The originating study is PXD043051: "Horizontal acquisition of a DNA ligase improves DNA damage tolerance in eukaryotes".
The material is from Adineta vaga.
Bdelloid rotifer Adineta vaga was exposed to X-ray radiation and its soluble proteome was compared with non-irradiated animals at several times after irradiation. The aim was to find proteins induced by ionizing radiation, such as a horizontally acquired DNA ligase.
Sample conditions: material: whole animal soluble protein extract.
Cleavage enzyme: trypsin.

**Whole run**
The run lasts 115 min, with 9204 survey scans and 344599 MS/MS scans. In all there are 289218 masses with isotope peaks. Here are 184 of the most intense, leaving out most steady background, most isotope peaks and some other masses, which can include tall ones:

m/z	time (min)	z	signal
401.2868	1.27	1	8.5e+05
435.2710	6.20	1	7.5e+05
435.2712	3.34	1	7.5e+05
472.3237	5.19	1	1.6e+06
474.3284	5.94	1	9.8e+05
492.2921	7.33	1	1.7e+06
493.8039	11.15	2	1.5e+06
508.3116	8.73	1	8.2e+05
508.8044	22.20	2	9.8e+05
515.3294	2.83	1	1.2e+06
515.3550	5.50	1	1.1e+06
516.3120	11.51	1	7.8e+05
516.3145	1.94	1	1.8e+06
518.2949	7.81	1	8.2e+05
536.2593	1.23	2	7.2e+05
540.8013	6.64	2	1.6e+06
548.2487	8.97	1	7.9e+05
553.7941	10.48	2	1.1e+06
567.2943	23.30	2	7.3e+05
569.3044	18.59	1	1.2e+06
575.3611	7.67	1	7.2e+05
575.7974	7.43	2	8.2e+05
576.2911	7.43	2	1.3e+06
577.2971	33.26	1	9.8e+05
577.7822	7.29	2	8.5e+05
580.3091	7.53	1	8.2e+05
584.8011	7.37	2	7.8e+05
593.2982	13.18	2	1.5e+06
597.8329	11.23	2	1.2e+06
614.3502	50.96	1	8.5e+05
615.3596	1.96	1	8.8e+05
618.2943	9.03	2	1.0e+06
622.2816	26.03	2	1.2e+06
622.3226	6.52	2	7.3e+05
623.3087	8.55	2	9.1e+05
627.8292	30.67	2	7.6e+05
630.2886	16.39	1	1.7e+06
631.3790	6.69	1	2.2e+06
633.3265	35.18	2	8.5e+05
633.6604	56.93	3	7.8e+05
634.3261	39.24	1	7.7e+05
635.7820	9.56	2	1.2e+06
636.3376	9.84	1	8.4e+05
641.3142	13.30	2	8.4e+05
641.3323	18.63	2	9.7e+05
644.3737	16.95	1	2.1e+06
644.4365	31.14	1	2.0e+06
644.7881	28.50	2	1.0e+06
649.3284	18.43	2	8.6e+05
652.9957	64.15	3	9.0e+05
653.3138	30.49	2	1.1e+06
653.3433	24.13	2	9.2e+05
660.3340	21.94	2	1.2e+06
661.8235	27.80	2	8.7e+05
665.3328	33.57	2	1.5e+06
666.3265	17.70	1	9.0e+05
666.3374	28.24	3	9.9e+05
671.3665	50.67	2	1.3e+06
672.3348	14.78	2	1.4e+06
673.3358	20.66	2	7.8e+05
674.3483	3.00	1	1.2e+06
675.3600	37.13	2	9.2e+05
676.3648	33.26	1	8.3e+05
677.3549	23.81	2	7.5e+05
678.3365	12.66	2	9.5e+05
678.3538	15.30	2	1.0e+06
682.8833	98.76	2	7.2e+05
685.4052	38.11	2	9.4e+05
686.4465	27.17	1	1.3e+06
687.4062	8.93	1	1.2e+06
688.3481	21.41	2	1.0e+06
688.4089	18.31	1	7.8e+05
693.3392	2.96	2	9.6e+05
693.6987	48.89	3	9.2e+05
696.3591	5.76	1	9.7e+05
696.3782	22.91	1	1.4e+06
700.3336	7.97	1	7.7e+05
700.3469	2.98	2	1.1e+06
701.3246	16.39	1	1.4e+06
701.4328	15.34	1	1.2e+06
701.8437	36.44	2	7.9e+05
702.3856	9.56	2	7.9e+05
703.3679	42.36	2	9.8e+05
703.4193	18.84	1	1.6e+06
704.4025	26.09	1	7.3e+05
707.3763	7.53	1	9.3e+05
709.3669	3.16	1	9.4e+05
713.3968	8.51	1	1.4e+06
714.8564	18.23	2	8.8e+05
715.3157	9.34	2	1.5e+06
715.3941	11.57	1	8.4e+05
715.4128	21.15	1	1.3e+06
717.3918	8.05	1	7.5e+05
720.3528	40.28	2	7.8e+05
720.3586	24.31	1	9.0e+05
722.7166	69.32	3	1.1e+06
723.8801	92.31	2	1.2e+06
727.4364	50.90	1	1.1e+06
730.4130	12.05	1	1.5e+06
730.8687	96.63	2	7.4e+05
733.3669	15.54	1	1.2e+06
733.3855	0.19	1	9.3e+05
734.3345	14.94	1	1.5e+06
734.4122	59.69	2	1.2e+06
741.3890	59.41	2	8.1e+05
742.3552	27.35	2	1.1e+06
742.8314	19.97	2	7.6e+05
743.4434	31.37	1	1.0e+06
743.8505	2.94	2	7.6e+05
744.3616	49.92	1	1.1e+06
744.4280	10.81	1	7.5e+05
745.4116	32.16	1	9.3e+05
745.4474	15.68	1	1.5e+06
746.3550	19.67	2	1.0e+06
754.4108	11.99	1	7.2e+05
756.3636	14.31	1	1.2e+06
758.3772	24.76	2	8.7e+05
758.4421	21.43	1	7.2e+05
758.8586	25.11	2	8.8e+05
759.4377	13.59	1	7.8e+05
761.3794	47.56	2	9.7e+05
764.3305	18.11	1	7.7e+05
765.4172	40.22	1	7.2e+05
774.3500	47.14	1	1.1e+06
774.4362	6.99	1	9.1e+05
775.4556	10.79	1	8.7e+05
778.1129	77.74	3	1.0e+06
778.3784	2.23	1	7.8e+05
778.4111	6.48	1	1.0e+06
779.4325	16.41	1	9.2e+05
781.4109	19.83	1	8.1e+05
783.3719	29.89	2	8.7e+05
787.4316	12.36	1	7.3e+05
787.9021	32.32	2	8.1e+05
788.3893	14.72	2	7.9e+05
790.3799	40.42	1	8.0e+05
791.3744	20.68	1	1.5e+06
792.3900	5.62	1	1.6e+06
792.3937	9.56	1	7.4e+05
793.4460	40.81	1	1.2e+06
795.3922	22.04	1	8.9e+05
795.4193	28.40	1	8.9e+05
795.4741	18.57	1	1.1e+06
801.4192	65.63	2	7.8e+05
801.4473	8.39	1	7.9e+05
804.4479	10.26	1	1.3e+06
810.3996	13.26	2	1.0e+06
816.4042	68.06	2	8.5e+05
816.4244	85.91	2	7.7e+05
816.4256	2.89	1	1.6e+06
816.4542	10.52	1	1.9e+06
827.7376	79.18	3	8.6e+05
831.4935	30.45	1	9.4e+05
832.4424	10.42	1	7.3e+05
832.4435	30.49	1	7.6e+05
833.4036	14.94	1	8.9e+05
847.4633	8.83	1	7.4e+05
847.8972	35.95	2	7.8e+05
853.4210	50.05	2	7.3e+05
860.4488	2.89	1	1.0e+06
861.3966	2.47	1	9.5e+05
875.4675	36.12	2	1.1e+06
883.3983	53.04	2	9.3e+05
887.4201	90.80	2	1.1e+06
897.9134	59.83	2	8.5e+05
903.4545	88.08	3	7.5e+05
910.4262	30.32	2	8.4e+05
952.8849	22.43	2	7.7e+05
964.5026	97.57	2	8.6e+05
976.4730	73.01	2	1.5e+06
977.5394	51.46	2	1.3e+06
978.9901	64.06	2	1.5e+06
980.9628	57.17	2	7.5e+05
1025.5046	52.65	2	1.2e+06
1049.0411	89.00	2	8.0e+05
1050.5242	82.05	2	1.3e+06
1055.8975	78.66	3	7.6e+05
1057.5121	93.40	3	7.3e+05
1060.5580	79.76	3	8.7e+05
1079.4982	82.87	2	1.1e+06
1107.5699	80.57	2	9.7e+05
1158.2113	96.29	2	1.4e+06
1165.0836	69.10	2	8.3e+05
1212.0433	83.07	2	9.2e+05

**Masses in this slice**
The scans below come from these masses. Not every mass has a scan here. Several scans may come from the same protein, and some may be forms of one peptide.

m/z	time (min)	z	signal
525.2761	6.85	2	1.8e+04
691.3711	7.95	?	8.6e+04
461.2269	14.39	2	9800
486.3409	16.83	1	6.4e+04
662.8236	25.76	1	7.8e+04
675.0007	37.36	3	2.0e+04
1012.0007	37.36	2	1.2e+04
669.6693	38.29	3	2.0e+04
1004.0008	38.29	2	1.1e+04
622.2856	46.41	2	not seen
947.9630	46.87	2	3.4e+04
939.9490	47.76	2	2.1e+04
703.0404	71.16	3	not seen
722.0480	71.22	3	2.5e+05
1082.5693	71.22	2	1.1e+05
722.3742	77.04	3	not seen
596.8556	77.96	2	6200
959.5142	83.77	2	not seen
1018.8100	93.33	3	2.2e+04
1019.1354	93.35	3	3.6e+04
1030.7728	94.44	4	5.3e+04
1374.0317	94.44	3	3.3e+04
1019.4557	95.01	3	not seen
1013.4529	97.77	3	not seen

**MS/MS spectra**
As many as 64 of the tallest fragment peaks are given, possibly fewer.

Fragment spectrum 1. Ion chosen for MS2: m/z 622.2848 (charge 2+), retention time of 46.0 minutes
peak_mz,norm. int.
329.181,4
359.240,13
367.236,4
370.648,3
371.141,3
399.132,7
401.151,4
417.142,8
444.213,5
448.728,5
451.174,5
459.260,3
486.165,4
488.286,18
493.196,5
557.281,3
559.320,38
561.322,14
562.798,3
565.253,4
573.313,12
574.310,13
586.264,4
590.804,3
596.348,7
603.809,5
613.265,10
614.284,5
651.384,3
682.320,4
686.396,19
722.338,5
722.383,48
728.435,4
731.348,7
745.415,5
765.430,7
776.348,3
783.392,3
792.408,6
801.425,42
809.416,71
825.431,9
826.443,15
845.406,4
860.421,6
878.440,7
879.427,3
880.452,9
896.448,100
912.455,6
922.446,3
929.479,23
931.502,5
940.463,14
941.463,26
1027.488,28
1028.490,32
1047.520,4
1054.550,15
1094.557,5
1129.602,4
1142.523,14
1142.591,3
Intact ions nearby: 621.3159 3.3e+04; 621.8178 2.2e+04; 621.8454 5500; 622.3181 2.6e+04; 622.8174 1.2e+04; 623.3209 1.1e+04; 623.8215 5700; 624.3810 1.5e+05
Peak identities: y(3) at 359.240, b(4)-H2O at 417.142, y(8)++ at 448.728, y(4) at 488.286, y(5) at 559.320, y(6) at 722.383, y(7) at 809.416, y(8)-H2O at 878.440, y(8)-NH3 at 879.427, y(8) at 896.448, y(9) at 1027.488, y(9) iso1 at 1028.490, y(10) at 1142.523
Likeliest peptide: TDMSSYAEALR
Est. probability: 0.99
From: Vacuolar proton pump subunit B (EDS130_LOCUS17634, A0A814KS23, Adineta ricciae)

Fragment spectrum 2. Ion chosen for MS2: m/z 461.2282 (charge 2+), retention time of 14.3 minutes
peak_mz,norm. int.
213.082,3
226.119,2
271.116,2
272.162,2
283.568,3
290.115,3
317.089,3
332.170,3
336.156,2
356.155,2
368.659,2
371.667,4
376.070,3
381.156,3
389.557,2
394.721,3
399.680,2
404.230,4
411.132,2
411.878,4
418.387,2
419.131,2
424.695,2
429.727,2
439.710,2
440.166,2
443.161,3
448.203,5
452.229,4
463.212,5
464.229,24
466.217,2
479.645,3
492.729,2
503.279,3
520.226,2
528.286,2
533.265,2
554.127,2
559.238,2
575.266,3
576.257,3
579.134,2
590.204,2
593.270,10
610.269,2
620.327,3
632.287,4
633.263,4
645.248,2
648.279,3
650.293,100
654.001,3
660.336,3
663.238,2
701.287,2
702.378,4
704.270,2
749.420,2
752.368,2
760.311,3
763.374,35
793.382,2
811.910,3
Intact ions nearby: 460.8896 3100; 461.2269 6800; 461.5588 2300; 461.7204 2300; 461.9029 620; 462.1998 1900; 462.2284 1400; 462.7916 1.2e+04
Peak identities: b(3) at 272.162, internal GMT at 290.115, precursor-H2O++ at 452.229, y(4) at 464.229, y(5)-H2O at 575.266, y(5) at 593.270, y(6)-H2O at 632.287, y(6)-NH3 at 633.263, y(6) at 650.293, y(7) at 763.374
Likeliest peptide: SAIGEGMTR
Est. probability: 0.80
From: Vacuolar proton pump subunit B (EDS130_LOCUS17634, A0A814KS23, Adineta ricciae), if the peptide is right

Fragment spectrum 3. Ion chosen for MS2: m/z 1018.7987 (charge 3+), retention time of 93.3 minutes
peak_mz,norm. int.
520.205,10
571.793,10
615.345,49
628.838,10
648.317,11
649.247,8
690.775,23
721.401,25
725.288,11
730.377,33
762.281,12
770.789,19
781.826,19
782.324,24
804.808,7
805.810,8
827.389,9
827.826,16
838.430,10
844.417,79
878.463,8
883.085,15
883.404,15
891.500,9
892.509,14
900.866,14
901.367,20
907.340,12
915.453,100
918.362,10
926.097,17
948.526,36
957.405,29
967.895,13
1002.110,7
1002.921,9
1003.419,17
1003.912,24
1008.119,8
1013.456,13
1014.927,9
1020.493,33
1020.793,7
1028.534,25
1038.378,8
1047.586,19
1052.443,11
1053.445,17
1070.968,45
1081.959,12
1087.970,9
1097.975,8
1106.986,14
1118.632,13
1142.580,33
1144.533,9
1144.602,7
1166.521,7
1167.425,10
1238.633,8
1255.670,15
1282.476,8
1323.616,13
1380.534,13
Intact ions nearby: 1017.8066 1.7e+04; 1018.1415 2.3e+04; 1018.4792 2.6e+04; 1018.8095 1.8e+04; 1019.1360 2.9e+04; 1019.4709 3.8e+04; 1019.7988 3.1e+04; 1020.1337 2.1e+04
Peak identities: internal FEEN at 520.205, y(10)++ at 571.793, y(5) at 615.345, y(6) at 730.377, y(7)-NH3 at 827.389, y(14)++ at 838.430, y(7) at 844.417, y(8) at 915.453, y(9) at 1028.534, y(10) at 1142.580, y(11)-NH3 at 1238.633, y(11) at 1255.670
Likeliest peptide: (-17.03)-QDFEENGSM(+15.99)ENVC(+57.02)LFLNLANDPTIER
Est. probability: 0.90
From: Vacuolar proton pump subunit B (EDS130_LOCUS17634, A0A814KS23, Adineta ricciae)

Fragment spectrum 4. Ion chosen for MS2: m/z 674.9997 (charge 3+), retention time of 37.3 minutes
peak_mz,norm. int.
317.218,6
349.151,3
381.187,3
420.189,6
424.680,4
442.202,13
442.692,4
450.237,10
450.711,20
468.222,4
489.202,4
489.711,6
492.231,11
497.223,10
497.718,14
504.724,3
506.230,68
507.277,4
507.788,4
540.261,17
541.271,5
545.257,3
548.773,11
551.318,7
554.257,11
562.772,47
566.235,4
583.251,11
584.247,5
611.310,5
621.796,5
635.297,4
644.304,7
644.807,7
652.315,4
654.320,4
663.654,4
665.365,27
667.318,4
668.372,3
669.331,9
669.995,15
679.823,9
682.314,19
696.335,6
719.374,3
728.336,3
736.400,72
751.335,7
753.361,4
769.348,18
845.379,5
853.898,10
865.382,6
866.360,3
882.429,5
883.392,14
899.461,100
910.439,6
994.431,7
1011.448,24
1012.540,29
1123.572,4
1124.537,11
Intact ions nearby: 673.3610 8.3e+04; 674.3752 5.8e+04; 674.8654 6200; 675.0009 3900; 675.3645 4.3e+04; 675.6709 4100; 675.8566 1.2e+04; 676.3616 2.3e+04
Peak identities: y(3) at 317.218, internal YAN at 349.151, internal ANYA at 420.189, b(8)++ at 442.202, y(8)++ at 450.237, b(4) at 468.222, b(9)-H2O++ at 497.223, b(9)-NH3++ at 497.718, b(9)++ at 506.230, y(5) at 551.318, b(10)-NH3++ at 554.257, b(10)++ at 562.772, b(5) at 583.251, b(11)-H2O++ at 635.297, b(11)++ at 644.304, b(11)++ iso1 at 644.807, a(6) at 654.320, y(6) at 665.365, precursor-NH3+++ at 669.331, b(12)++ at 679.823, b(6) at 682.314, y(7)-NH3 at 719.374, b(13)-NH3++ at 728.336, y(7) at 736.400, b(7)-H2O at 751.335, b(7) at 769.348, b(15)-NH3++ at 845.379, b(15)++ at 853.898, b(8)-H2O at 865.382, b(8)-NH3 at 866.360, y(8)-NH3 at 882.429, b(8) at 883.392, y(8) at 899.461, b(16)++ at 910.439, b(9)-NH3 at 994.431, b(9) at 1011.448, y(9) at 1012.540, y(10)-NH3 at 1123.572, b(10) at 1124.537
Likeliest peptide: KDH(+15.99)ADVSNQLYANYAIGK
Est. probability: 0.65
From: Vacuolar proton pump subunit B (EDS130_LOCUS17634, A0A814KS23, Adineta ricciae), if the peptide is right

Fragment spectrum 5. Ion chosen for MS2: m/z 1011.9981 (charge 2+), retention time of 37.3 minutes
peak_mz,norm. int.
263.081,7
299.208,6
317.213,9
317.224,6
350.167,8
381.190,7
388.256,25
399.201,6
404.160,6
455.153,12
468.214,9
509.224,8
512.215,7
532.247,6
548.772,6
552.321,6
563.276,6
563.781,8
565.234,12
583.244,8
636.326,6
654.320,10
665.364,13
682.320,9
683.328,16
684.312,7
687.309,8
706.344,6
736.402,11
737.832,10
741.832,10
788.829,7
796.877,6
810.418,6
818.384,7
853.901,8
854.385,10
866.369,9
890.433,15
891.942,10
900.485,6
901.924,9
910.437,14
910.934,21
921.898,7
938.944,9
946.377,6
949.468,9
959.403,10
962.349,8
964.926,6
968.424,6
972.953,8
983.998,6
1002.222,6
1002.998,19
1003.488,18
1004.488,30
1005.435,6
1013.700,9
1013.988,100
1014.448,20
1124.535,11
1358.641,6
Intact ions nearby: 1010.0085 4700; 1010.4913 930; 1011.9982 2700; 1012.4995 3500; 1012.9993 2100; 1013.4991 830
Peak identities: y(3)-H2O at 299.208, y(3) at 317.213, y(4) at 388.256, internal DH(+15.99)AD at 455.153, b(4) at 468.214, internal YANY at 512.215, b(5)-H2O at 565.234, b(5) at 583.244, a(6) at 654.320, y(6) at 665.364, b(6) at 682.320, y(7) at 736.402, b(14)++ at 818.384, b(15)++ at 853.901, b(8)-NH3 at 866.369, y(16)++ at 890.433, b(16)-NH3++ at 901.924, b(16)++ at 910.437, b(16)++ iso1 at 910.934, b(17)++ at 938.944, precursor-H2O++ at 1002.998, precursor-NH3++ at 1003.488, b(10) at 1124.535, b(12) at 1358.641
Likeliest peptide: KDH(+15.99)ADVSNQLYANYAIGK
Est. probability: 0.55
From: Vacuolar proton pump subunit B (EDS130_LOCUS17634, A0A814KS23, Adineta ricciae), if the peptide is right

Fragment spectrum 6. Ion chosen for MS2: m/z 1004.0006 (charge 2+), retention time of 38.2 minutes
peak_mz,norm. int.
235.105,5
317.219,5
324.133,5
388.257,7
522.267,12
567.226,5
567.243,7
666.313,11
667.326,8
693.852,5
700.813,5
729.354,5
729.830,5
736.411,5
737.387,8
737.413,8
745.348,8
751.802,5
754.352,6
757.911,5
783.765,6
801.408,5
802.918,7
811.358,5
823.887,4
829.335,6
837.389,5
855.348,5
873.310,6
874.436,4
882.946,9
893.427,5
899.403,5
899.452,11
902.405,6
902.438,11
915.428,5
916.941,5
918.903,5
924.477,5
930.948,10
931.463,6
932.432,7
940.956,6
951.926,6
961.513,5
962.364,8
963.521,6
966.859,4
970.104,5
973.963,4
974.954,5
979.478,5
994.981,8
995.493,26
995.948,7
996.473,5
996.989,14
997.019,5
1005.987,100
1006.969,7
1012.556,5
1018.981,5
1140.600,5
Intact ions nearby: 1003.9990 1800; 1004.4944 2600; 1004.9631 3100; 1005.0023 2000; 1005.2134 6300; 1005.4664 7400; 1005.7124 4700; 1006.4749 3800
Peak identities: y(3) at 317.219, internal DHA at 324.133, y(4) at 388.257, b(5) at 567.243, b(6) at 666.313, y(7) at 736.411, b(15)-NH3++ at 837.389, b(16)-H2O++ at 893.427, y(8) at 899.452, b(16)++ at 902.438, b(17)++ at 930.948, precursor-H2O++ at 994.981, precursor-NH3++ at 995.493, y(9) at 1012.556, y(10) at 1140.600
Likeliest peptide: KDHADVSNQLYANYAIGK
Est. probability: 0.99
From: Vacuolar proton pump subunit B (EDS130_LOCUS17634, A0A814KS23, Adineta ricciae)

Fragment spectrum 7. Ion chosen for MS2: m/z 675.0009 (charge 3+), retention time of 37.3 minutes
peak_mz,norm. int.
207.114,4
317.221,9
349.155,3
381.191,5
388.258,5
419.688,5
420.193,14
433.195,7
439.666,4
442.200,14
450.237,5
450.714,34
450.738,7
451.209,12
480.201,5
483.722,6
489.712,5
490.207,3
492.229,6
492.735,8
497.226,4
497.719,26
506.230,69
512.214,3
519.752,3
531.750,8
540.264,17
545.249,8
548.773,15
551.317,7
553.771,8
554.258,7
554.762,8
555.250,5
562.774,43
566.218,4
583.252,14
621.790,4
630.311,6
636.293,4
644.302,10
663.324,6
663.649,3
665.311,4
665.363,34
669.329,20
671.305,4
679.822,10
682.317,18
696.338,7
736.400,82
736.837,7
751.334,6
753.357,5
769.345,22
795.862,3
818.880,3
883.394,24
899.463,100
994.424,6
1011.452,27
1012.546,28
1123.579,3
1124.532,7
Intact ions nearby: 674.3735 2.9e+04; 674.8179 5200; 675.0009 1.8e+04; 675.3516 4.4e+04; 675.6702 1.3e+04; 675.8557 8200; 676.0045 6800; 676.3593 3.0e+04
Against scan 6, the neutral mass is about 15.99 Da heavier. Recurring here: scan 6's y(3), y(4), y(7), y(8) and y(9). Moved by the same mass: scan 6's b(5) to 583.252, b(6) to 682.317.
Peak identities: y(3) at 317.221, y(4) at 388.258, b(8)-H2O++ at 433.195, b(8)++ at 442.200, y(8)++ at 450.237, b(9)-H2O++ at 497.226, b(9)-NH3++ at 497.719, b(9)++ at 506.230, internal YANY at 512.214, y(5) at 551.317, b(10)-H2O++ at 553.771, b(10)-NH3++ at 554.258, b(10)-NH3++ iso1 at 554.762, a(5) at 555.250, b(10)++ at 562.774, b(5)-NH3 at 566.218, b(5) at 583.252, b(11)++ at 644.302, y(6) at 665.363, precursor-NH3+++ at 669.329, b(12)-NH3++ at 671.305, b(12)++ at 679.822, b(6) at 682.317, y(7) at 736.400, b(13)++ at 736.837, b(7)-H2O at 751.334, b(7) at 769.345, b(8) at 883.394, y(8) at 899.463, b(9)-NH3 at 994.424, b(9) at 1011.452, y(9) at 1012.546, y(10)-NH3 at 1123.579, b(10) at 1124.532
Likeliest peptide: KDH(+15.99)ADVSNQLYANYAIGK
Est. probability: 0.55
From: Vacuolar proton pump subunit B (EDS130_LOCUS17634, A0A814KS23, Adineta ricciae), if the peptide is right

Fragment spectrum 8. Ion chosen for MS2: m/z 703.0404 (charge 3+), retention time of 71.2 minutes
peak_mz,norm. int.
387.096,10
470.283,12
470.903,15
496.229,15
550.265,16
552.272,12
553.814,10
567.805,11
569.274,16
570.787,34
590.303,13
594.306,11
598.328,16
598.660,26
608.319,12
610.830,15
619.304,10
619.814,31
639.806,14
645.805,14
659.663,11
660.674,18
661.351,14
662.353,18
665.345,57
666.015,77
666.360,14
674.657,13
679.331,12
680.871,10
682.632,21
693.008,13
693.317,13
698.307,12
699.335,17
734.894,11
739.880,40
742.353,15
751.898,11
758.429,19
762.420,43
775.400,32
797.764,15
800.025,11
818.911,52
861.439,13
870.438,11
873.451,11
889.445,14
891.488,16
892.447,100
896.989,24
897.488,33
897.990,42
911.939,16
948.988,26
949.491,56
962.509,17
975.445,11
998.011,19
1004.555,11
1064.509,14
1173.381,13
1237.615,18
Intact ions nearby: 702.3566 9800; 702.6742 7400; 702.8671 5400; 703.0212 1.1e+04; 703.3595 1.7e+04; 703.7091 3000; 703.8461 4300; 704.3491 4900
Peak identities: y(10)++ at 570.787, y(5) at 590.303, y(11)++ at 619.304, y(6) at 661.351, y(19)+++ at 665.345, y(14)++ at 739.880, y(15)++ at 775.400, y(16)++ at 818.911, y(8) at 889.445, y(17)++ at 892.447, y(18)++ at 948.988, y(18)++ iso1 at 949.491, y(11) at 1237.615
Likeliest peptide: IPIFSAAGLPHNDIAAQICR
Est. probability: 0.99
From: Vacuolar proton pump subunit B (EDS130_LOCUS17634, A0A814KS23, Adineta ricciae)

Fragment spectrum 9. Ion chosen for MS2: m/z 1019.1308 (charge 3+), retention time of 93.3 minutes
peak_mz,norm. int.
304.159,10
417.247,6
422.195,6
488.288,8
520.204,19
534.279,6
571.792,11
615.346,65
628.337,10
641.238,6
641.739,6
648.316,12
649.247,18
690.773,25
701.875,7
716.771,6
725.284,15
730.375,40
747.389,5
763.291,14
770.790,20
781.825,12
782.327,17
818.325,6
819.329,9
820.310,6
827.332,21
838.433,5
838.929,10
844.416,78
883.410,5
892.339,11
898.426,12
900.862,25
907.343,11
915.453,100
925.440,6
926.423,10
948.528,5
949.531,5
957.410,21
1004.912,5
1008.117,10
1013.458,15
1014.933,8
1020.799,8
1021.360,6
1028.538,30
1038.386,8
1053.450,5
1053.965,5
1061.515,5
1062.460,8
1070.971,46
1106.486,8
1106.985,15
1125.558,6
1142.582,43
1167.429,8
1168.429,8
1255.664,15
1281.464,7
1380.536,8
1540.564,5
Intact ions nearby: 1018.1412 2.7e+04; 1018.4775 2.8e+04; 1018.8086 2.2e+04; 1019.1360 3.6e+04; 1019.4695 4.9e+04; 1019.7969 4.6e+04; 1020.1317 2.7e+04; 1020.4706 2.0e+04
Relative to scan 3, the neutral mass is about 1.00 Da heavier. The peaks in common include that scan's y(6), y(7), y(8), y(9), y(10), y(10)++, y(11) and y(14)++.
Peak identities: y(2) at 304.159, y(3) at 417.247, internal LFLN at 488.288, b(4) at 520.204, internal C(+57.02)LFL at 534.279, y(10)++ at 571.792, y(5) at 615.346, y(11)++ at 628.337, b(5) at 649.247, y(12)++ at 701.875, y(6) at 730.375, b(6) at 763.291, b(7) at 820.310, y(14)++ at 838.433, y(14)++ iso1 at 838.929, y(7) at 844.416, y(8)-NH3 at 898.426, b(8) at 907.343, y(8) at 915.453, precursor-NH3+++ at 1013.458, b(9)-NH3 at 1021.360, y(9) at 1028.538, b(9) at 1038.386, y(10)-NH3 at 1125.558, y(10) at 1142.582, b(10) at 1167.429, b(10) iso1 at 1168.429, y(11) at 1255.664, b(11) at 1281.464, b(12) at 1380.536, b(13) at 1540.564
Likeliest peptide: QDFEENGSMENVC(+57.02)LFLNLANDPTIER
Est. probability: 0.98
From: Vacuolar proton pump subunit B (EDS130_LOCUS17634, A0A814KS23, Adineta ricciae)

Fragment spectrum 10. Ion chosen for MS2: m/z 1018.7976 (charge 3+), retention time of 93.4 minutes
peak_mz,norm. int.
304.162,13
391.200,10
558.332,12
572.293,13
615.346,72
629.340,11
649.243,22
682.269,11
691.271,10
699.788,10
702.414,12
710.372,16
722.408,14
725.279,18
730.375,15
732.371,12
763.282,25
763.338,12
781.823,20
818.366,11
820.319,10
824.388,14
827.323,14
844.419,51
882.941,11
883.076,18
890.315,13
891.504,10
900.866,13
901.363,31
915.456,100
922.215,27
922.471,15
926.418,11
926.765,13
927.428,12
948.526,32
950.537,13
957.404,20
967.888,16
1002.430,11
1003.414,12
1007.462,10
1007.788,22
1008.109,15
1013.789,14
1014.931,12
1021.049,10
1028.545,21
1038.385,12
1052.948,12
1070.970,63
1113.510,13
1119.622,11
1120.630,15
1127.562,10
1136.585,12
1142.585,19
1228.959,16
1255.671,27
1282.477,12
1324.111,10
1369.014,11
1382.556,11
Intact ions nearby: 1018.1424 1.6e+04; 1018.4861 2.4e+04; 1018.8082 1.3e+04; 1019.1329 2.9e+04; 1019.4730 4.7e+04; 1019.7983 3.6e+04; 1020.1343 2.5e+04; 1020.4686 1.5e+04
The same precursor as scan 3 and at about the same time. Recurring here: scan 3's y(5), y(6), y(7), y(8), y(9), y(10) and y(11).
Peak identities: y(2) at 304.162, y(5) at 615.346, y(6) at 730.375, y(7) at 844.419, b(8) at 890.315, y(8) at 915.456, y(9) at 1028.545, y(10) at 1142.585, y(11) at 1255.671
Likeliest peptide: (-17.03)-QDFEENGSM(+15.99)ENVC(+57.02)LFLNLANDPTIER
Est. probability: 0.90
From: Vacuolar proton pump subunit B (EDS130_LOCUS17634, A0A814KS23, Adineta ricciae)

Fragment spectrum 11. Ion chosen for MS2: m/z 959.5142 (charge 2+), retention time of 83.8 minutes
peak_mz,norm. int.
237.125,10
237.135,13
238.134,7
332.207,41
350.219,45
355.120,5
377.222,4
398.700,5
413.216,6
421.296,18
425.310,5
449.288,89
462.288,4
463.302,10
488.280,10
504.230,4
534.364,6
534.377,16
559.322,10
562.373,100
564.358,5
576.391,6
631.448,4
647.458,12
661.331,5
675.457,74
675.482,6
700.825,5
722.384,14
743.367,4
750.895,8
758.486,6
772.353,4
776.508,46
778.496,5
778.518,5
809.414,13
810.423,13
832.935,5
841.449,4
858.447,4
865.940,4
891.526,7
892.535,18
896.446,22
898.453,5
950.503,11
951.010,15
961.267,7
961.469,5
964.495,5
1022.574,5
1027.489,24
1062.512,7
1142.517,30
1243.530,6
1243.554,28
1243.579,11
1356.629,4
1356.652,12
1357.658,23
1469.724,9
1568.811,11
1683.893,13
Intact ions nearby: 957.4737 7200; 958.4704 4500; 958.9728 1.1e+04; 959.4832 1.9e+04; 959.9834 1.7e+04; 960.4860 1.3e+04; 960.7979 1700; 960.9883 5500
Against scan 1, this peptide measures about 674.46 Da heavier. The peaks in common include that scan's y(4), y(5), y(6), y(7), y(8), y(9) and y(10).
Peak identities: b(2) at 237.135, b(3)-H2O at 332.207, b(3) at 350.219, a(4) at 421.296, internal VLVI at 425.310, b(4) at 449.288, y(4) at 488.280, a(5) at 534.377, y(5) at 559.322, b(5) at 562.373, a(6) at 647.458, b(6) at 675.457, y(6) at 722.384, b(7)-H2O at 758.486, b(7) at 776.508, y(7) at 809.414, y(7) iso1 at 810.423, y(15)-NH3++ at 832.935, y(15)++ at 841.449, b(8) at 891.526, y(8) at 896.446, precursor-H2O++ at 950.503, precursor-H2O++ iso1 at 951.010, b(9) at 1022.574, y(9) at 1027.489, y(10) at 1142.517, y(11) at 1243.554, y(12) at 1356.652, y(13) at 1469.724, y(14) at 1568.811
Likeliest peptide: HVLVILTDMSSYAEALR
Est. probability: 0.99
From: Vacuolar proton pump subunit B (EDS130_LOCUS17634, A0A814KS23, Adineta ricciae)

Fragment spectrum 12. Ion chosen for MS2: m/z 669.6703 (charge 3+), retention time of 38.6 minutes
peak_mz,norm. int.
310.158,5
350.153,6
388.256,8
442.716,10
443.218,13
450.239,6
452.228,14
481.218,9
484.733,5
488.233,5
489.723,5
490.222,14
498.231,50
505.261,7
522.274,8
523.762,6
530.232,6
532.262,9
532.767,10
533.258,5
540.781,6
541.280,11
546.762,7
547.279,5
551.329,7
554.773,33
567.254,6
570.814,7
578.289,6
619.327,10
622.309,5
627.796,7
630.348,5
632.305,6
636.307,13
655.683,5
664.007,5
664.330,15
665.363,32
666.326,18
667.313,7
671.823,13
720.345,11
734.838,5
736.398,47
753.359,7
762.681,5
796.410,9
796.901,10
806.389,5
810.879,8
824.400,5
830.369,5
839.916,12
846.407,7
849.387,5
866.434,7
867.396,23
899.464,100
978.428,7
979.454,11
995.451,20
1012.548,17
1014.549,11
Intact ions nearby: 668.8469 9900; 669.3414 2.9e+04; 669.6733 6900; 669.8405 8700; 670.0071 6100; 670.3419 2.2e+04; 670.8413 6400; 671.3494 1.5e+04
The same neutral mass as scan 6, at another charge and at about the same time. Shared peaks include that scan's b(5), b(6), y(4), y(7), y(8) and y(9).
Peak identities: y(4) at 388.256, y(8)++ at 450.239, b(4) at 452.228, b(9)-NH3++ at 489.723, b(9)++ at 498.231, b(10)++ at 554.773, b(5) at 567.254, y(10)++ at 570.814, b(11)-NH3++ at 627.796, b(11)++ at 636.307, y(6) at 665.363, b(6) at 666.326, b(12)++ at 671.823, y(7) at 736.398, b(7) at 753.359, b(8)-H2O at 849.387, b(8) at 867.396, y(8) at 899.464, b(9)-NH3 at 978.428, b(9) at 995.451, y(9) at 1012.548
Likeliest peptide: KDHADVSNQLYANYAIGK
Est. probability: 0.99
From: Vacuolar proton pump subunit B (EDS130_LOCUS17634, A0A814KS23, Adineta ricciae)

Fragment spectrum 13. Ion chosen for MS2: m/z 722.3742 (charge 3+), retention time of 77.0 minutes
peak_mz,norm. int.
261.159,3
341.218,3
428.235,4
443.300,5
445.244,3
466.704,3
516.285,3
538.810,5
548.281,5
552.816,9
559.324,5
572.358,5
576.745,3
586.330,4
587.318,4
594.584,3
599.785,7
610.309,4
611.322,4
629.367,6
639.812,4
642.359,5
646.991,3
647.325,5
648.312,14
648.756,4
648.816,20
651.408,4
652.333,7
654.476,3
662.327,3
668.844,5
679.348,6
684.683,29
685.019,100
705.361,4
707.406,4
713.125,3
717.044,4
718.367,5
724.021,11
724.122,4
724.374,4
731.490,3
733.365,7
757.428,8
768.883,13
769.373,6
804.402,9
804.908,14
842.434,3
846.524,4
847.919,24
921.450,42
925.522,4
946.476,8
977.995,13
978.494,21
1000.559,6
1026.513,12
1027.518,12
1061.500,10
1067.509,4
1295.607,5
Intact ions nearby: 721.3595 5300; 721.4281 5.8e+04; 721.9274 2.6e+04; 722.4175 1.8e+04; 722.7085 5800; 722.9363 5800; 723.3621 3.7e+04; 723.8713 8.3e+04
Compared with scan 8, this peptide measures about 58.00 Da heavier. Moved by the same mass, divided by the ion's charge: that scan's y(10)++ to 599.785, y(11) to 1295.607, y(11)++ to 648.312, y(14)++ to 768.883, y(15)++ to 804.402.
Peak identities: internal PIFS at 445.244, internal PIFSA at 516.285, b(11)++ at 552.816, internal PIFSAA at 587.318, y(10)++ at 599.785, b(6) at 629.367, y(5) at 647.325, y(11)++ at 648.312, y(11)++ iso1 at 648.816, y(18)+++ at 652.333, y(19)+++ at 684.683, y(6) at 718.367, b(14)++ at 724.374, y(13)++ at 733.365, b(8) at 757.428, y(14)++ at 768.883, y(15)++ at 804.402, y(15)++ iso1 at 804.908, y(16)++ at 847.919, y(17)++ at 921.450, y(8) at 946.476, y(18)++ at 977.995, y(18)++ iso1 at 978.494, y(19)++ at 1026.513, y(9) at 1061.500, y(11) at 1295.607
Likeliest peptide: IPIFSAAGLPHN(+0.98)DIAAQIC(+57.02)R
Est. probability: 0.99
From: Vacuolar proton pump subunit B (EDS130_LOCUS17634, A0A814KS23, Adineta ricciae)

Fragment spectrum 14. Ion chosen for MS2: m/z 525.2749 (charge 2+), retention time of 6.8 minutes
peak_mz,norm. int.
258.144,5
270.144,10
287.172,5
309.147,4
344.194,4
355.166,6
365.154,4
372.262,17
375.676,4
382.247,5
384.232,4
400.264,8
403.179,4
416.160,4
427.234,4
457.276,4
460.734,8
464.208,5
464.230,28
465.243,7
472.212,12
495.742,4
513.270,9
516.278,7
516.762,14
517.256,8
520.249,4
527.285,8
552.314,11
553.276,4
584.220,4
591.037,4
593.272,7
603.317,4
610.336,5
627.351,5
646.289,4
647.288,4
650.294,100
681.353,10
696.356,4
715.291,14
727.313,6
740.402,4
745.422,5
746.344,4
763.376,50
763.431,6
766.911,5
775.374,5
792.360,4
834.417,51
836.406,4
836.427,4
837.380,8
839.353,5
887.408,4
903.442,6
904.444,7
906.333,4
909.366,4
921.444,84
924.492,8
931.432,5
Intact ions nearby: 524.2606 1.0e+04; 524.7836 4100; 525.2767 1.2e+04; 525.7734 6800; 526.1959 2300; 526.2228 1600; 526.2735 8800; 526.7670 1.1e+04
Peak identities: b(3)-NH3 at 270.144, b(3) at 287.172, b(4)-H2O at 382.247, b(5) at 457.276, y(4) at 464.230, precursor-NH3++ at 516.762, y(5) at 593.272, y(6) at 650.294, y(7)-NH3 at 746.344, y(7) at 763.376, y(8) at 834.417, y(9)-H2O at 903.442, y(9) at 921.444
Likeliest peptide: KSAIGEGMTR
Est. probability: 0.99
From: Vacuolar proton pump subunit B (EDS130_LOCUS17634, A0A814KS23, Adineta ricciae)

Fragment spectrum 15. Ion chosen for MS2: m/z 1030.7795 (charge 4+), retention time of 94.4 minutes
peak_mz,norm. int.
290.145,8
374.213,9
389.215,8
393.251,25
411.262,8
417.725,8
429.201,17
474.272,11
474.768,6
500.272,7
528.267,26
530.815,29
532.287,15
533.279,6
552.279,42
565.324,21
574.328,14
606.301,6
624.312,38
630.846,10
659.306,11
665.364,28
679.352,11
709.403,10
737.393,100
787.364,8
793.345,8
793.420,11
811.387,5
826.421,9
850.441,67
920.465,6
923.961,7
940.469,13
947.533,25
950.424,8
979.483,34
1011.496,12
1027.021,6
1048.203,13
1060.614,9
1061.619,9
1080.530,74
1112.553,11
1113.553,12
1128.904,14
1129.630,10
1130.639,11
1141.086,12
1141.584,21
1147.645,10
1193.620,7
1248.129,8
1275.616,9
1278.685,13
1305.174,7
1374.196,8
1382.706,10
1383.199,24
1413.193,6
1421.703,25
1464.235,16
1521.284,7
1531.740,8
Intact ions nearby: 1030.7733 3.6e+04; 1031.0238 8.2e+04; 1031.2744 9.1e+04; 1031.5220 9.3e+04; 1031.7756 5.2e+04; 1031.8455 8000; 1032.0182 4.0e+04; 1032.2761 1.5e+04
Peak identities: y(2) at 290.145, y(3) at 389.215, internal PILS at 411.262, b(8)++ at 417.725, b(9)++ at 474.272, b(10)++ at 530.815, y(4) at 552.279, b(11)-H2O++ at 565.324, b(11)++ at 574.328, b(6)-H2O at 606.301, b(6) at 624.312, b(12)-H2O++ at 630.846, y(5) at 665.364, a(7) at 709.403, b(7) at 737.393, y(6) at 793.420, y(7) at 850.441, y(16)++ at 920.465, b(9) at 947.533, y(8) at 979.483, b(19)-H2O++ at 1027.021, b(10) at 1060.614, b(10) iso1 at 1061.619, y(9) at 1080.530, b(11)-H2O at 1129.630, b(11)-H2O iso1 at 1130.639, b(21)++ at 1141.086, b(21)++ iso1 at 1141.584, b(11) at 1147.645, y(10) at 1193.620, b(12) at 1278.685, b(26)-NH3++ at 1374.196, b(26)++ at 1382.706, b(26)++ iso1 at 1383.199, y(25)-NH3++ at 1413.193, y(25)++ at 1421.703, b(27)++ at 1464.235
Likeliest peptide: HGSITQIPILSMPNDDITHPIPDLTGYITEGQIYVDR
Est. probability: 0.99
From: Vacuolar proton pump subunit B (EDS130_LOCUS17634, A0A814KS23, Adineta ricciae)

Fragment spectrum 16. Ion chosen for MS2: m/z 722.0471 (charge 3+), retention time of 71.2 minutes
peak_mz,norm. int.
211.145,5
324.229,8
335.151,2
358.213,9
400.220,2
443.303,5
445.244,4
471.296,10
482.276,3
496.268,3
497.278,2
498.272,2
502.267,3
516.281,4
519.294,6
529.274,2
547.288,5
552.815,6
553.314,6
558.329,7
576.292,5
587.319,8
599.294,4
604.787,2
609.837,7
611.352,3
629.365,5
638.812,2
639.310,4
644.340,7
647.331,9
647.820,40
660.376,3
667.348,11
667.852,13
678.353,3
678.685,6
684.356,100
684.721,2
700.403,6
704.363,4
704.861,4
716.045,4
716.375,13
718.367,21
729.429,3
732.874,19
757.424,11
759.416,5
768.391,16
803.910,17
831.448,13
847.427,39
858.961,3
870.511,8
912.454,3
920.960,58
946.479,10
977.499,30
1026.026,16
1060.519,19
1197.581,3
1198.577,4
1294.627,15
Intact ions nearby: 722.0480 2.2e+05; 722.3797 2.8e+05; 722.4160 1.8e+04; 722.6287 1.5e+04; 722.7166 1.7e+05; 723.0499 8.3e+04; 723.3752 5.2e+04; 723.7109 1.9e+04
Against scan 8, this peptide measures about 57.02 Da heavier. Shifted by that mass, divided by the ion's charge: that scan's y(5) to 647.331, y(6) to 718.367, y(8) to 946.479, y(10)++ to 599.294, y(11) to 1294.627.
Peak identities: b(2) at 211.145, b(3) at 324.229, y(2) at 335.151, internal PIF at 358.213, a(4) at 443.303, internal PIFS at 445.244, b(4) at 471.296, internal PIFSA at 516.281, b(11)++ at 552.815, b(11)++ iso1 at 553.314, b(5) at 558.329, y(4) at 576.292, internal PIFSAA at 587.319, y(10)++ at 599.294, b(12)++ at 609.837, b(6)-H2O at 611.352, b(6) at 629.365, y(11)-H2O++ at 638.812, y(11)-NH3++ at 639.310, y(5) at 647.331, y(11)++ at 647.820, b(13)++ at 667.348, b(13)++ iso1 at 667.852, y(19)+++ at 684.356, b(7) at 700.403, y(12)++ at 704.363, y(12)++ iso1 at 704.861, precursor-H2O+++ at 716.045, precursor-NH3+++ at 716.375, y(6) at 718.367, a(8) at 729.429, y(13)++ at 732.874, b(8) at 757.424, b(15)++ at 759.416, y(14)++ at 768.391, y(15)++ at 803.910, y(7) at 831.448, y(16)++ at 847.427, b(17)++ at 858.961, b(9) at 870.511, y(17)-NH3++ at 912.454, y(17)++ at 920.960, y(8) at 946.479, y(18)++ at 977.499, y(19)++ at 1026.026, y(9) at 1060.519, y(10) at 1197.581, y(10) iso1 at 1198.577, y(11) at 1294.627
Likeliest peptide: IPIFSAAGLPHNDIAAQIC(+57.02)R
Est. probability: 0.99
From: Vacuolar proton pump subunit B (EDS130_LOCUS17634, A0A814KS23, Adineta ricciae)

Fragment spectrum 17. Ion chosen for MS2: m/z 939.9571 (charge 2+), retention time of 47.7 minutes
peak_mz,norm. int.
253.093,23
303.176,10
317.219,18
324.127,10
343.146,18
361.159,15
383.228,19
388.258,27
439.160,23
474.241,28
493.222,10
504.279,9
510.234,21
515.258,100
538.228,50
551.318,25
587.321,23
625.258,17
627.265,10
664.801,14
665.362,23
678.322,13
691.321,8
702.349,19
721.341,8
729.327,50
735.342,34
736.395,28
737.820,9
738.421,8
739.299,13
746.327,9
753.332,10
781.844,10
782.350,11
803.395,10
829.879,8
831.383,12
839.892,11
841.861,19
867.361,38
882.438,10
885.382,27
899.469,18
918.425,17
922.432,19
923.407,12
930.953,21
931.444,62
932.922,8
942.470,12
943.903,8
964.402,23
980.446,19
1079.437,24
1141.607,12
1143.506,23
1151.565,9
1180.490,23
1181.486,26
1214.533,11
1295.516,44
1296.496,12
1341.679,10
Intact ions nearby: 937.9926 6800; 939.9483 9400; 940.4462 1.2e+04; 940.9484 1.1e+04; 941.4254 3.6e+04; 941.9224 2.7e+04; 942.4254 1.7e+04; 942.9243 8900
Relative to scan 6, this peptide measures about 128.09 Da lighter. The peaks in common include scan 6's y(3), y(4), y(7) and y(8). Shifted by that mass: that scan's b(5) to 439.160 (b(4) here), b(6) to 538.228 (b(5) here).
Peak identities: b(2) at 253.093, y(3) at 317.219, b(3) at 324.127, y(4) at 388.258, b(4) at 439.160, a(5) at 510.234, b(5) at 538.228, y(5) at 551.318, b(6) at 625.258, b(12)++ at 664.801, y(6) at 665.362, y(7) at 736.395, b(13)-NH3++ at 737.820, b(7) at 739.299, b(13)++ at 746.327, b(14)++ at 781.844, b(14)++ iso1 at 782.350, b(15)-NH3++ at 829.879, b(8) at 867.361, y(16)++ at 882.438, y(8) at 899.469, precursor-H2O++ at 930.953, precursor-NH3++ at 931.444, b(9) at 980.446, b(10) at 1143.506, b(11) at 1214.533, y(12) at 1341.679
Likeliest peptide: DHADVSNQLYANYAIGK
Est. probability: 0.99
From: Vacuolar proton pump subunit B (EDS130_LOCUS17634, A0A814KS23, Adineta ricciae)

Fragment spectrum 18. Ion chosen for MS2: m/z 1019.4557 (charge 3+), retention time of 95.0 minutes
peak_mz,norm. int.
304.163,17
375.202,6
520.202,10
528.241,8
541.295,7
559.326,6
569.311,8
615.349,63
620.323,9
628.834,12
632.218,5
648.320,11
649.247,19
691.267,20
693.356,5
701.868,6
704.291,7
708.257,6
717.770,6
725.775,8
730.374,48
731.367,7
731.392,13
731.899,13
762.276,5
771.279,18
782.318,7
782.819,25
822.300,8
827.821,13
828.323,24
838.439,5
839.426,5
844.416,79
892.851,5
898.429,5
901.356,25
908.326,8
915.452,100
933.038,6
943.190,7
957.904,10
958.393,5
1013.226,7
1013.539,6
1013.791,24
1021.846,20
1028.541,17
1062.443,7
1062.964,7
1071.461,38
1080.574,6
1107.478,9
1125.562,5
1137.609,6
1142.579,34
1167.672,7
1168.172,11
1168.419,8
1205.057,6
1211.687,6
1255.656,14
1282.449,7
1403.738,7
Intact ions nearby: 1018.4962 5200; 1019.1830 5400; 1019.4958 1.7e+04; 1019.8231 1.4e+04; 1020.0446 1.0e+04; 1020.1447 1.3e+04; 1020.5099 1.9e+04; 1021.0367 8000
Relative to scan 9, this peptide measures about 0.97 Da heavier. The peaks in common include that scan's y(6), y(7), y(8), y(9), y(10), y(11), y(12)++ and y(14)++. Moved by the same mass: that scan's b(8) to 908.326, b(10) to 1168.419, b(11) to 1282.449.
Peak identities: y(2) at 304.163, internal FLN at 375.202, b(4) at 520.202, y(5) at 615.349, b(5)-NH3 at 632.218, b(5) at 649.247, y(12)-NH3++ at 693.356, y(12)++ at 701.868, y(6) at 730.374, y(14)++ at 838.439, y(7) at 844.416, y(8)-NH3 at 898.429, b(8) at 908.326, y(8) at 915.452, precursor-NH3+++ at 1013.791, y(9) at 1028.541, y(10)-NH3 at 1125.562, y(10) at 1142.579, b(10) at 1168.419, y(11) at 1255.656, b(11) at 1282.449
Likeliest peptide: QDFEEN(+0.98)GSMENVC(+57.02)LFLNLANDPTIER
Est. probability: 0.90
From: Vacuolar proton pump subunit B (EDS130_LOCUS17634, A0A814KS23, Adineta ricciae)

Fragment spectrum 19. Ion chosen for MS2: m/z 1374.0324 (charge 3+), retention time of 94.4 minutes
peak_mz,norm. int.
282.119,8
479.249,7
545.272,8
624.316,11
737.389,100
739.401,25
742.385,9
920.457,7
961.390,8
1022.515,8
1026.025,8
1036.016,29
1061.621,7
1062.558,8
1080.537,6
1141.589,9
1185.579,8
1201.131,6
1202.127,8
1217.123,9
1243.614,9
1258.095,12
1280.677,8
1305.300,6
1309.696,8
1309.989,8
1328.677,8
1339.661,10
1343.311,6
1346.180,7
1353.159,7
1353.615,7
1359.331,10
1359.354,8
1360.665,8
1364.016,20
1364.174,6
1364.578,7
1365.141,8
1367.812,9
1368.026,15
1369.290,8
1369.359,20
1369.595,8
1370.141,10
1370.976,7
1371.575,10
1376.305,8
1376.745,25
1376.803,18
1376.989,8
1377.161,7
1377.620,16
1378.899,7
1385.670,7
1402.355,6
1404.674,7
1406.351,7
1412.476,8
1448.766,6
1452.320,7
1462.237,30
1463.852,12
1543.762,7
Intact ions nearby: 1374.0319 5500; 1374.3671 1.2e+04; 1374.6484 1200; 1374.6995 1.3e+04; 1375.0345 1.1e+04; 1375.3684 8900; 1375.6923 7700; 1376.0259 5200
The same neutral mass as scan 15, at another charge and at about the same time. Recurring here: scan 15's b(6), b(7), y(9) and y(16)++.
Peak identities: b(3) at 282.119, b(6) at 624.316, b(7) at 737.389, y(16)++ at 920.457, b(19)++ at 1036.016, y(9) at 1080.537, y(21)++ at 1201.131, y(11)-NH3 at 1339.661, y(24)-H2O++ at 1364.174, precursor-H2O+++ at 1368.026
Likeliest peptide: HGSITQIPILSMPNDDITHPIPDLTGYITEGQIYVDR
Est. probability: 0.60
From: Vacuolar proton pump subunit B (EDS130_LOCUS17634, A0A814KS23, Adineta ricciae), if the peptide is right

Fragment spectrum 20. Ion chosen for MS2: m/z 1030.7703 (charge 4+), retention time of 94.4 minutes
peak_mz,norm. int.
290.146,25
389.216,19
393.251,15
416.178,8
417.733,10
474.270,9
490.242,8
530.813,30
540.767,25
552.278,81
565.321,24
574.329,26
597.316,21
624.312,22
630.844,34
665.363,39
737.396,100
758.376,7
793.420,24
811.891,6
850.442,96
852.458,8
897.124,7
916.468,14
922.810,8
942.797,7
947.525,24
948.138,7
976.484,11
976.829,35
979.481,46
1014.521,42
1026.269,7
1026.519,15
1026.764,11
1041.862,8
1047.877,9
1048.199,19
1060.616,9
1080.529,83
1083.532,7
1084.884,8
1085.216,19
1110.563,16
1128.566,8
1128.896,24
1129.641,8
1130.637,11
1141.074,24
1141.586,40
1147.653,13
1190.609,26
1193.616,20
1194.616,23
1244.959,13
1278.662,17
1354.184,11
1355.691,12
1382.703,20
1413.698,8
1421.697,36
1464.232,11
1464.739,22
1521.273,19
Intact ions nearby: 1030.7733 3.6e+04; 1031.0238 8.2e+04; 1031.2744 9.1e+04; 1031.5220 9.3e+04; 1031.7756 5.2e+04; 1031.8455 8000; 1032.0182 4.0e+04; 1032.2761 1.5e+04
The same precursor as scan 15 and at about the same time. The peaks in common include that scan's y(4), y(5), y(6), y(7), y(8), y(9), y(10) and y(25)++.
Peak identities: y(2) at 290.146, y(3) at 389.216, internal TEGQ at 416.178, b(8)++ at 417.733, b(9)++ at 474.270, y(8)++ at 490.242, b(10)++ at 530.813, y(9)++ at 540.767, y(4) at 552.278, b(11)-H2O++ at 565.321, b(11)++ at 574.329, y(10)++ at 597.316, b(6) at 624.312, b(12)-H2O++ at 630.844, y(5) at 665.363, b(7) at 737.396, y(6) at 793.420, y(7) at 850.442, b(9) at 947.525, y(25)+++ at 948.138, b(27)+++ at 976.484, y(8) at 979.481, precursor-H2O++++ at 1026.269, precursor-NH3++++ at 1026.519, precursor-NH3++++ iso1 at 1026.764, b(29)+++ at 1047.877, b(10) at 1060.616, y(9) at 1080.529, y(30)+++ at 1128.566, y(30)+++ iso1 at 1128.896, b(11)-H2O at 1129.641, b(11)-NH3 at 1130.637, b(21)++ at 1141.074, b(11) at 1147.653, y(10) at 1193.616, y(10) iso1 at 1194.616, b(25)++ at 1354.184, b(26)++ at 1382.703, y(12) at 1413.698, y(25)++ at 1421.697, b(27)++ at 1464.232, b(27)++ iso1 at 1464.739
Likeliest peptide: HGSITQIPILSMPNDDITHPIPDLTGYITEGQIYVDR
Est. probability: 0.99
From: Vacuolar proton pump subunit B (EDS130_LOCUS17634, A0A814KS23, Adineta ricciae)

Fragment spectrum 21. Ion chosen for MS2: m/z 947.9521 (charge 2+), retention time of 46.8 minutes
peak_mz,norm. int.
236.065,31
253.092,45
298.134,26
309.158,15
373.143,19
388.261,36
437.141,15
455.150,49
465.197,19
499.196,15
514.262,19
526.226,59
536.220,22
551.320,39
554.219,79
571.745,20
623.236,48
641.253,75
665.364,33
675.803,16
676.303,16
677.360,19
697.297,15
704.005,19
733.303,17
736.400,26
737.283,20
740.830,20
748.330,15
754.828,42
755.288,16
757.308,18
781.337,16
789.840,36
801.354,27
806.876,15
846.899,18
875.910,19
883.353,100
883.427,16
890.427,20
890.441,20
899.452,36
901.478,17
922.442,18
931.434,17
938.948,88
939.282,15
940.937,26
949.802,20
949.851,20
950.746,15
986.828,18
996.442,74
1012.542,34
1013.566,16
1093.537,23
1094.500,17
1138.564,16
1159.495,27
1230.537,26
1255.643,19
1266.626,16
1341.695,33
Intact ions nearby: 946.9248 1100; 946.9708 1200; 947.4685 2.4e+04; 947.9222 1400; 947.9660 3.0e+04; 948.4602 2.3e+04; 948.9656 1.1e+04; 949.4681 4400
Peak identities: no assignments
Likeliest peptide: unidentified

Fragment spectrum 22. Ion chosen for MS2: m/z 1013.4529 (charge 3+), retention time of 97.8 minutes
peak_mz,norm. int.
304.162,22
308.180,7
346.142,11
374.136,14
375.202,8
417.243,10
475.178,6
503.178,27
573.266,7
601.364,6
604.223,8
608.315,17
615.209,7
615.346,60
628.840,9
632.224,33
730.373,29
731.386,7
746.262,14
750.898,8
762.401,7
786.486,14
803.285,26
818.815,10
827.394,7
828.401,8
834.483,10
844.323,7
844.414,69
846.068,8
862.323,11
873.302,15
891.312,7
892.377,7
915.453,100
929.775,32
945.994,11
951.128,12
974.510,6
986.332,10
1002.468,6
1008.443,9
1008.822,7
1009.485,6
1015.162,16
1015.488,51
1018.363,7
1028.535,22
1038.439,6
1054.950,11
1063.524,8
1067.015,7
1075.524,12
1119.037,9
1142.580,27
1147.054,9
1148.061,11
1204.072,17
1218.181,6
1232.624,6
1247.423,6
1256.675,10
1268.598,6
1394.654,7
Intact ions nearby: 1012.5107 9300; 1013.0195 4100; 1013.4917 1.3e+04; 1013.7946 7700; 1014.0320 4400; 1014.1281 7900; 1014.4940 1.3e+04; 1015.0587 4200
Against scan 10, the neutral mass is about 16.03 Da lighter. The peaks in common include that scan's y(2), y(5), y(6), y(7), y(8), y(9) and y(10).
Peak identities: y(2) at 304.162, y(5)++ at 308.180, a(3) at 346.142, b(3) at 374.136, internal FLN at 375.202, y(3) at 417.243, b(4) at 503.178, a(5) at 604.223, y(5) at 615.346, b(5) at 632.224, y(6) at 730.373, b(6) at 746.262, b(7) at 803.285, y(7)-NH3 at 827.394, y(7) at 844.414, b(8)-NH3 at 873.302, y(8) at 915.453, y(9) at 1028.535, y(10) at 1142.580, y(20)++ at 1147.054, y(21)++ at 1204.072, b(11)-NH3 at 1247.423, y(22)++ at 1268.598
Likeliest peptide: (-17.03)-QDFEENGSMENVC(+57.02)LFLNLANDPTIER
Est. probability: 0.99
From: Vacuolar proton pump subunit B (EDS130_LOCUS17634, A0A814KS23, Adineta ricciae)

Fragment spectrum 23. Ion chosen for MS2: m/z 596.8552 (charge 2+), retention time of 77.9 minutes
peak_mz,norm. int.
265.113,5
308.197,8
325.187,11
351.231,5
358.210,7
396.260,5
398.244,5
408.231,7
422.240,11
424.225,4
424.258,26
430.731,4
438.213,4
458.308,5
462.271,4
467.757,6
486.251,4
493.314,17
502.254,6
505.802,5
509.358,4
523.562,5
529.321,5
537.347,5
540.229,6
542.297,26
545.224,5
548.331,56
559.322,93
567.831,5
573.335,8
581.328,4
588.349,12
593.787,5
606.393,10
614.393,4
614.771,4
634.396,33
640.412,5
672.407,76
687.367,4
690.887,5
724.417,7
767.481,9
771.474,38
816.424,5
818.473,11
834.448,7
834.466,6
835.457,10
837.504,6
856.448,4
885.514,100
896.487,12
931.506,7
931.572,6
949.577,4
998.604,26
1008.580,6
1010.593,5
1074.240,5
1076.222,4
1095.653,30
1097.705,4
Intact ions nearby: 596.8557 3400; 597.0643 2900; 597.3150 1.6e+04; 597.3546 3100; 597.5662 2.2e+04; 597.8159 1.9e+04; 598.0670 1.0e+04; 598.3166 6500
Peak identities: b(3) at 308.197, internal PIN at 325.187, y(3)-NH3 at 358.210, b(4) at 422.240, internal PINV at 424.258, y(4) at 462.271, y(5)-NH3 at 542.297, y(10)++ at 548.331, y(5) at 559.322, precursor-NH3++ at 588.349, b(6) at 634.396, y(6) at 672.407, y(7) at 771.474, b(8) at 818.473, y(8) at 885.514, b(9) at 931.572, y(9) at 998.604, y(10) at 1095.653
Likeliest peptide: PPINVLPSLSR
Est. probability: 0.99
From: Vacuolar proton pump subunit B (EDS130_LOCUS17634, A0A814KS23, Adineta ricciae)

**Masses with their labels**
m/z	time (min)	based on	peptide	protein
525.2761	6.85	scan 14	KSAIGEGMTR	Vacuolar proton pump subunit B (A0A814KS23)
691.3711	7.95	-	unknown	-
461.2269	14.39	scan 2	SAIGEGMTR (uncertain)	Vacuolar proton pump subunit B (A0A814KS23), if the peptide is right
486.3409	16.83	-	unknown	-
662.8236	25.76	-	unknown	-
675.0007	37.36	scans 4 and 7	KDH(+15.99)ADVSNQLYANYAIGK (uncertain)	Vacuolar proton pump subunit B (A0A814KS23), if the peptide is right
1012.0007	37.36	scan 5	KDH(+15.99)ADVSNQLYANYAIGK (uncertain)	Vacuolar proton pump subunit B (A0A814KS23), if the peptide is right
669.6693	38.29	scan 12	KDHADVSNQLYANYAIGK	Vacuolar proton pump subunit B (A0A814KS23)
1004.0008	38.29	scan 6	KDHADVSNQLYANYAIGK	Vacuolar proton pump subunit B (A0A814KS23)
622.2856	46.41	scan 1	TDMSSYAEALR	Vacuolar proton pump subunit B (A0A814KS23)
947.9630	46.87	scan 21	unknown	-
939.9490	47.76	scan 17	DHADVSNQLYANYAIGK	Vacuolar proton pump subunit B (A0A814KS23)
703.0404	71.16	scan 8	IPIFSAAGLPHNDIAAQICR	Vacuolar proton pump subunit B (A0A814KS23)
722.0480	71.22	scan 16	IPIFSAAGLPHNDIAAQIC(+57.02)R	Vacuolar proton pump subunit B (A0A814KS23)
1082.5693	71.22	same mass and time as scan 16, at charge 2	IPIFSAAGLPHNDIAAQIC(+57.02)R	Vacuolar proton pump subunit B (A0A814KS23)
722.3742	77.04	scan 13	IPIFSAAGLPHN(+0.98)DIAAQIC(+57.02)R	Vacuolar proton pump subunit B (A0A814KS23)
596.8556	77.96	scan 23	PPINVLPSLSR	Vacuolar proton pump subunit B (A0A814KS23)
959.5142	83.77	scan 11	HVLVILTDMSSYAEALR	Vacuolar proton pump subunit B (A0A814KS23)
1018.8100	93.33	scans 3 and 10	(-17.03)-QDFEENGSM(+15.99)ENVC(+57.02)LFLNLANDPTIER	Vacuolar proton pump subunit B (A0A814KS23)
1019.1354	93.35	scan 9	QDFEENGSMENVC(+57.02)LFLNLANDPTIER	Vacuolar proton pump subunit B (A0A814KS23)
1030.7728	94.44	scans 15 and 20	HGSITQIPILSMPNDDITHPIPDLTGYITEGQIYVDR	Vacuolar proton pump subunit B (A0A814KS23)
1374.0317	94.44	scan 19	HGSITQIPILSMPNDDITHPIPDLTGYITEGQIYVDR (uncertain)	Vacuolar proton pump subunit B (A0A814KS23), if the peptide is right
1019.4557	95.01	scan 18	QDFEEN(+0.98)GSMENVC(+57.02)LFLNLANDPTIER	Vacuolar proton pump subunit B (A0A814KS23)
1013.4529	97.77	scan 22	(-17.03)-QDFEENGSMENVC(+57.02)LFLNLANDPTIER	Vacuolar proton pump subunit B (A0A814KS23)

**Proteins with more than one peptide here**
- Scans 1, 3, 6, 8, 9, 10, 11, 12, 13, 14, 15, 16, 17, 18, 20, 22 and 23: 9 peptides of Vacuolar proton pump subunit B (EDS130_LOCUS17634, A0A814KS23, Adineta ricciae). These scans cover residues 206-225, 262-287, 308-324, 361-397, 406-416 and 419-446 of its 538 residues. Scans 2, 4, 5, 7 and 19 may belong here too.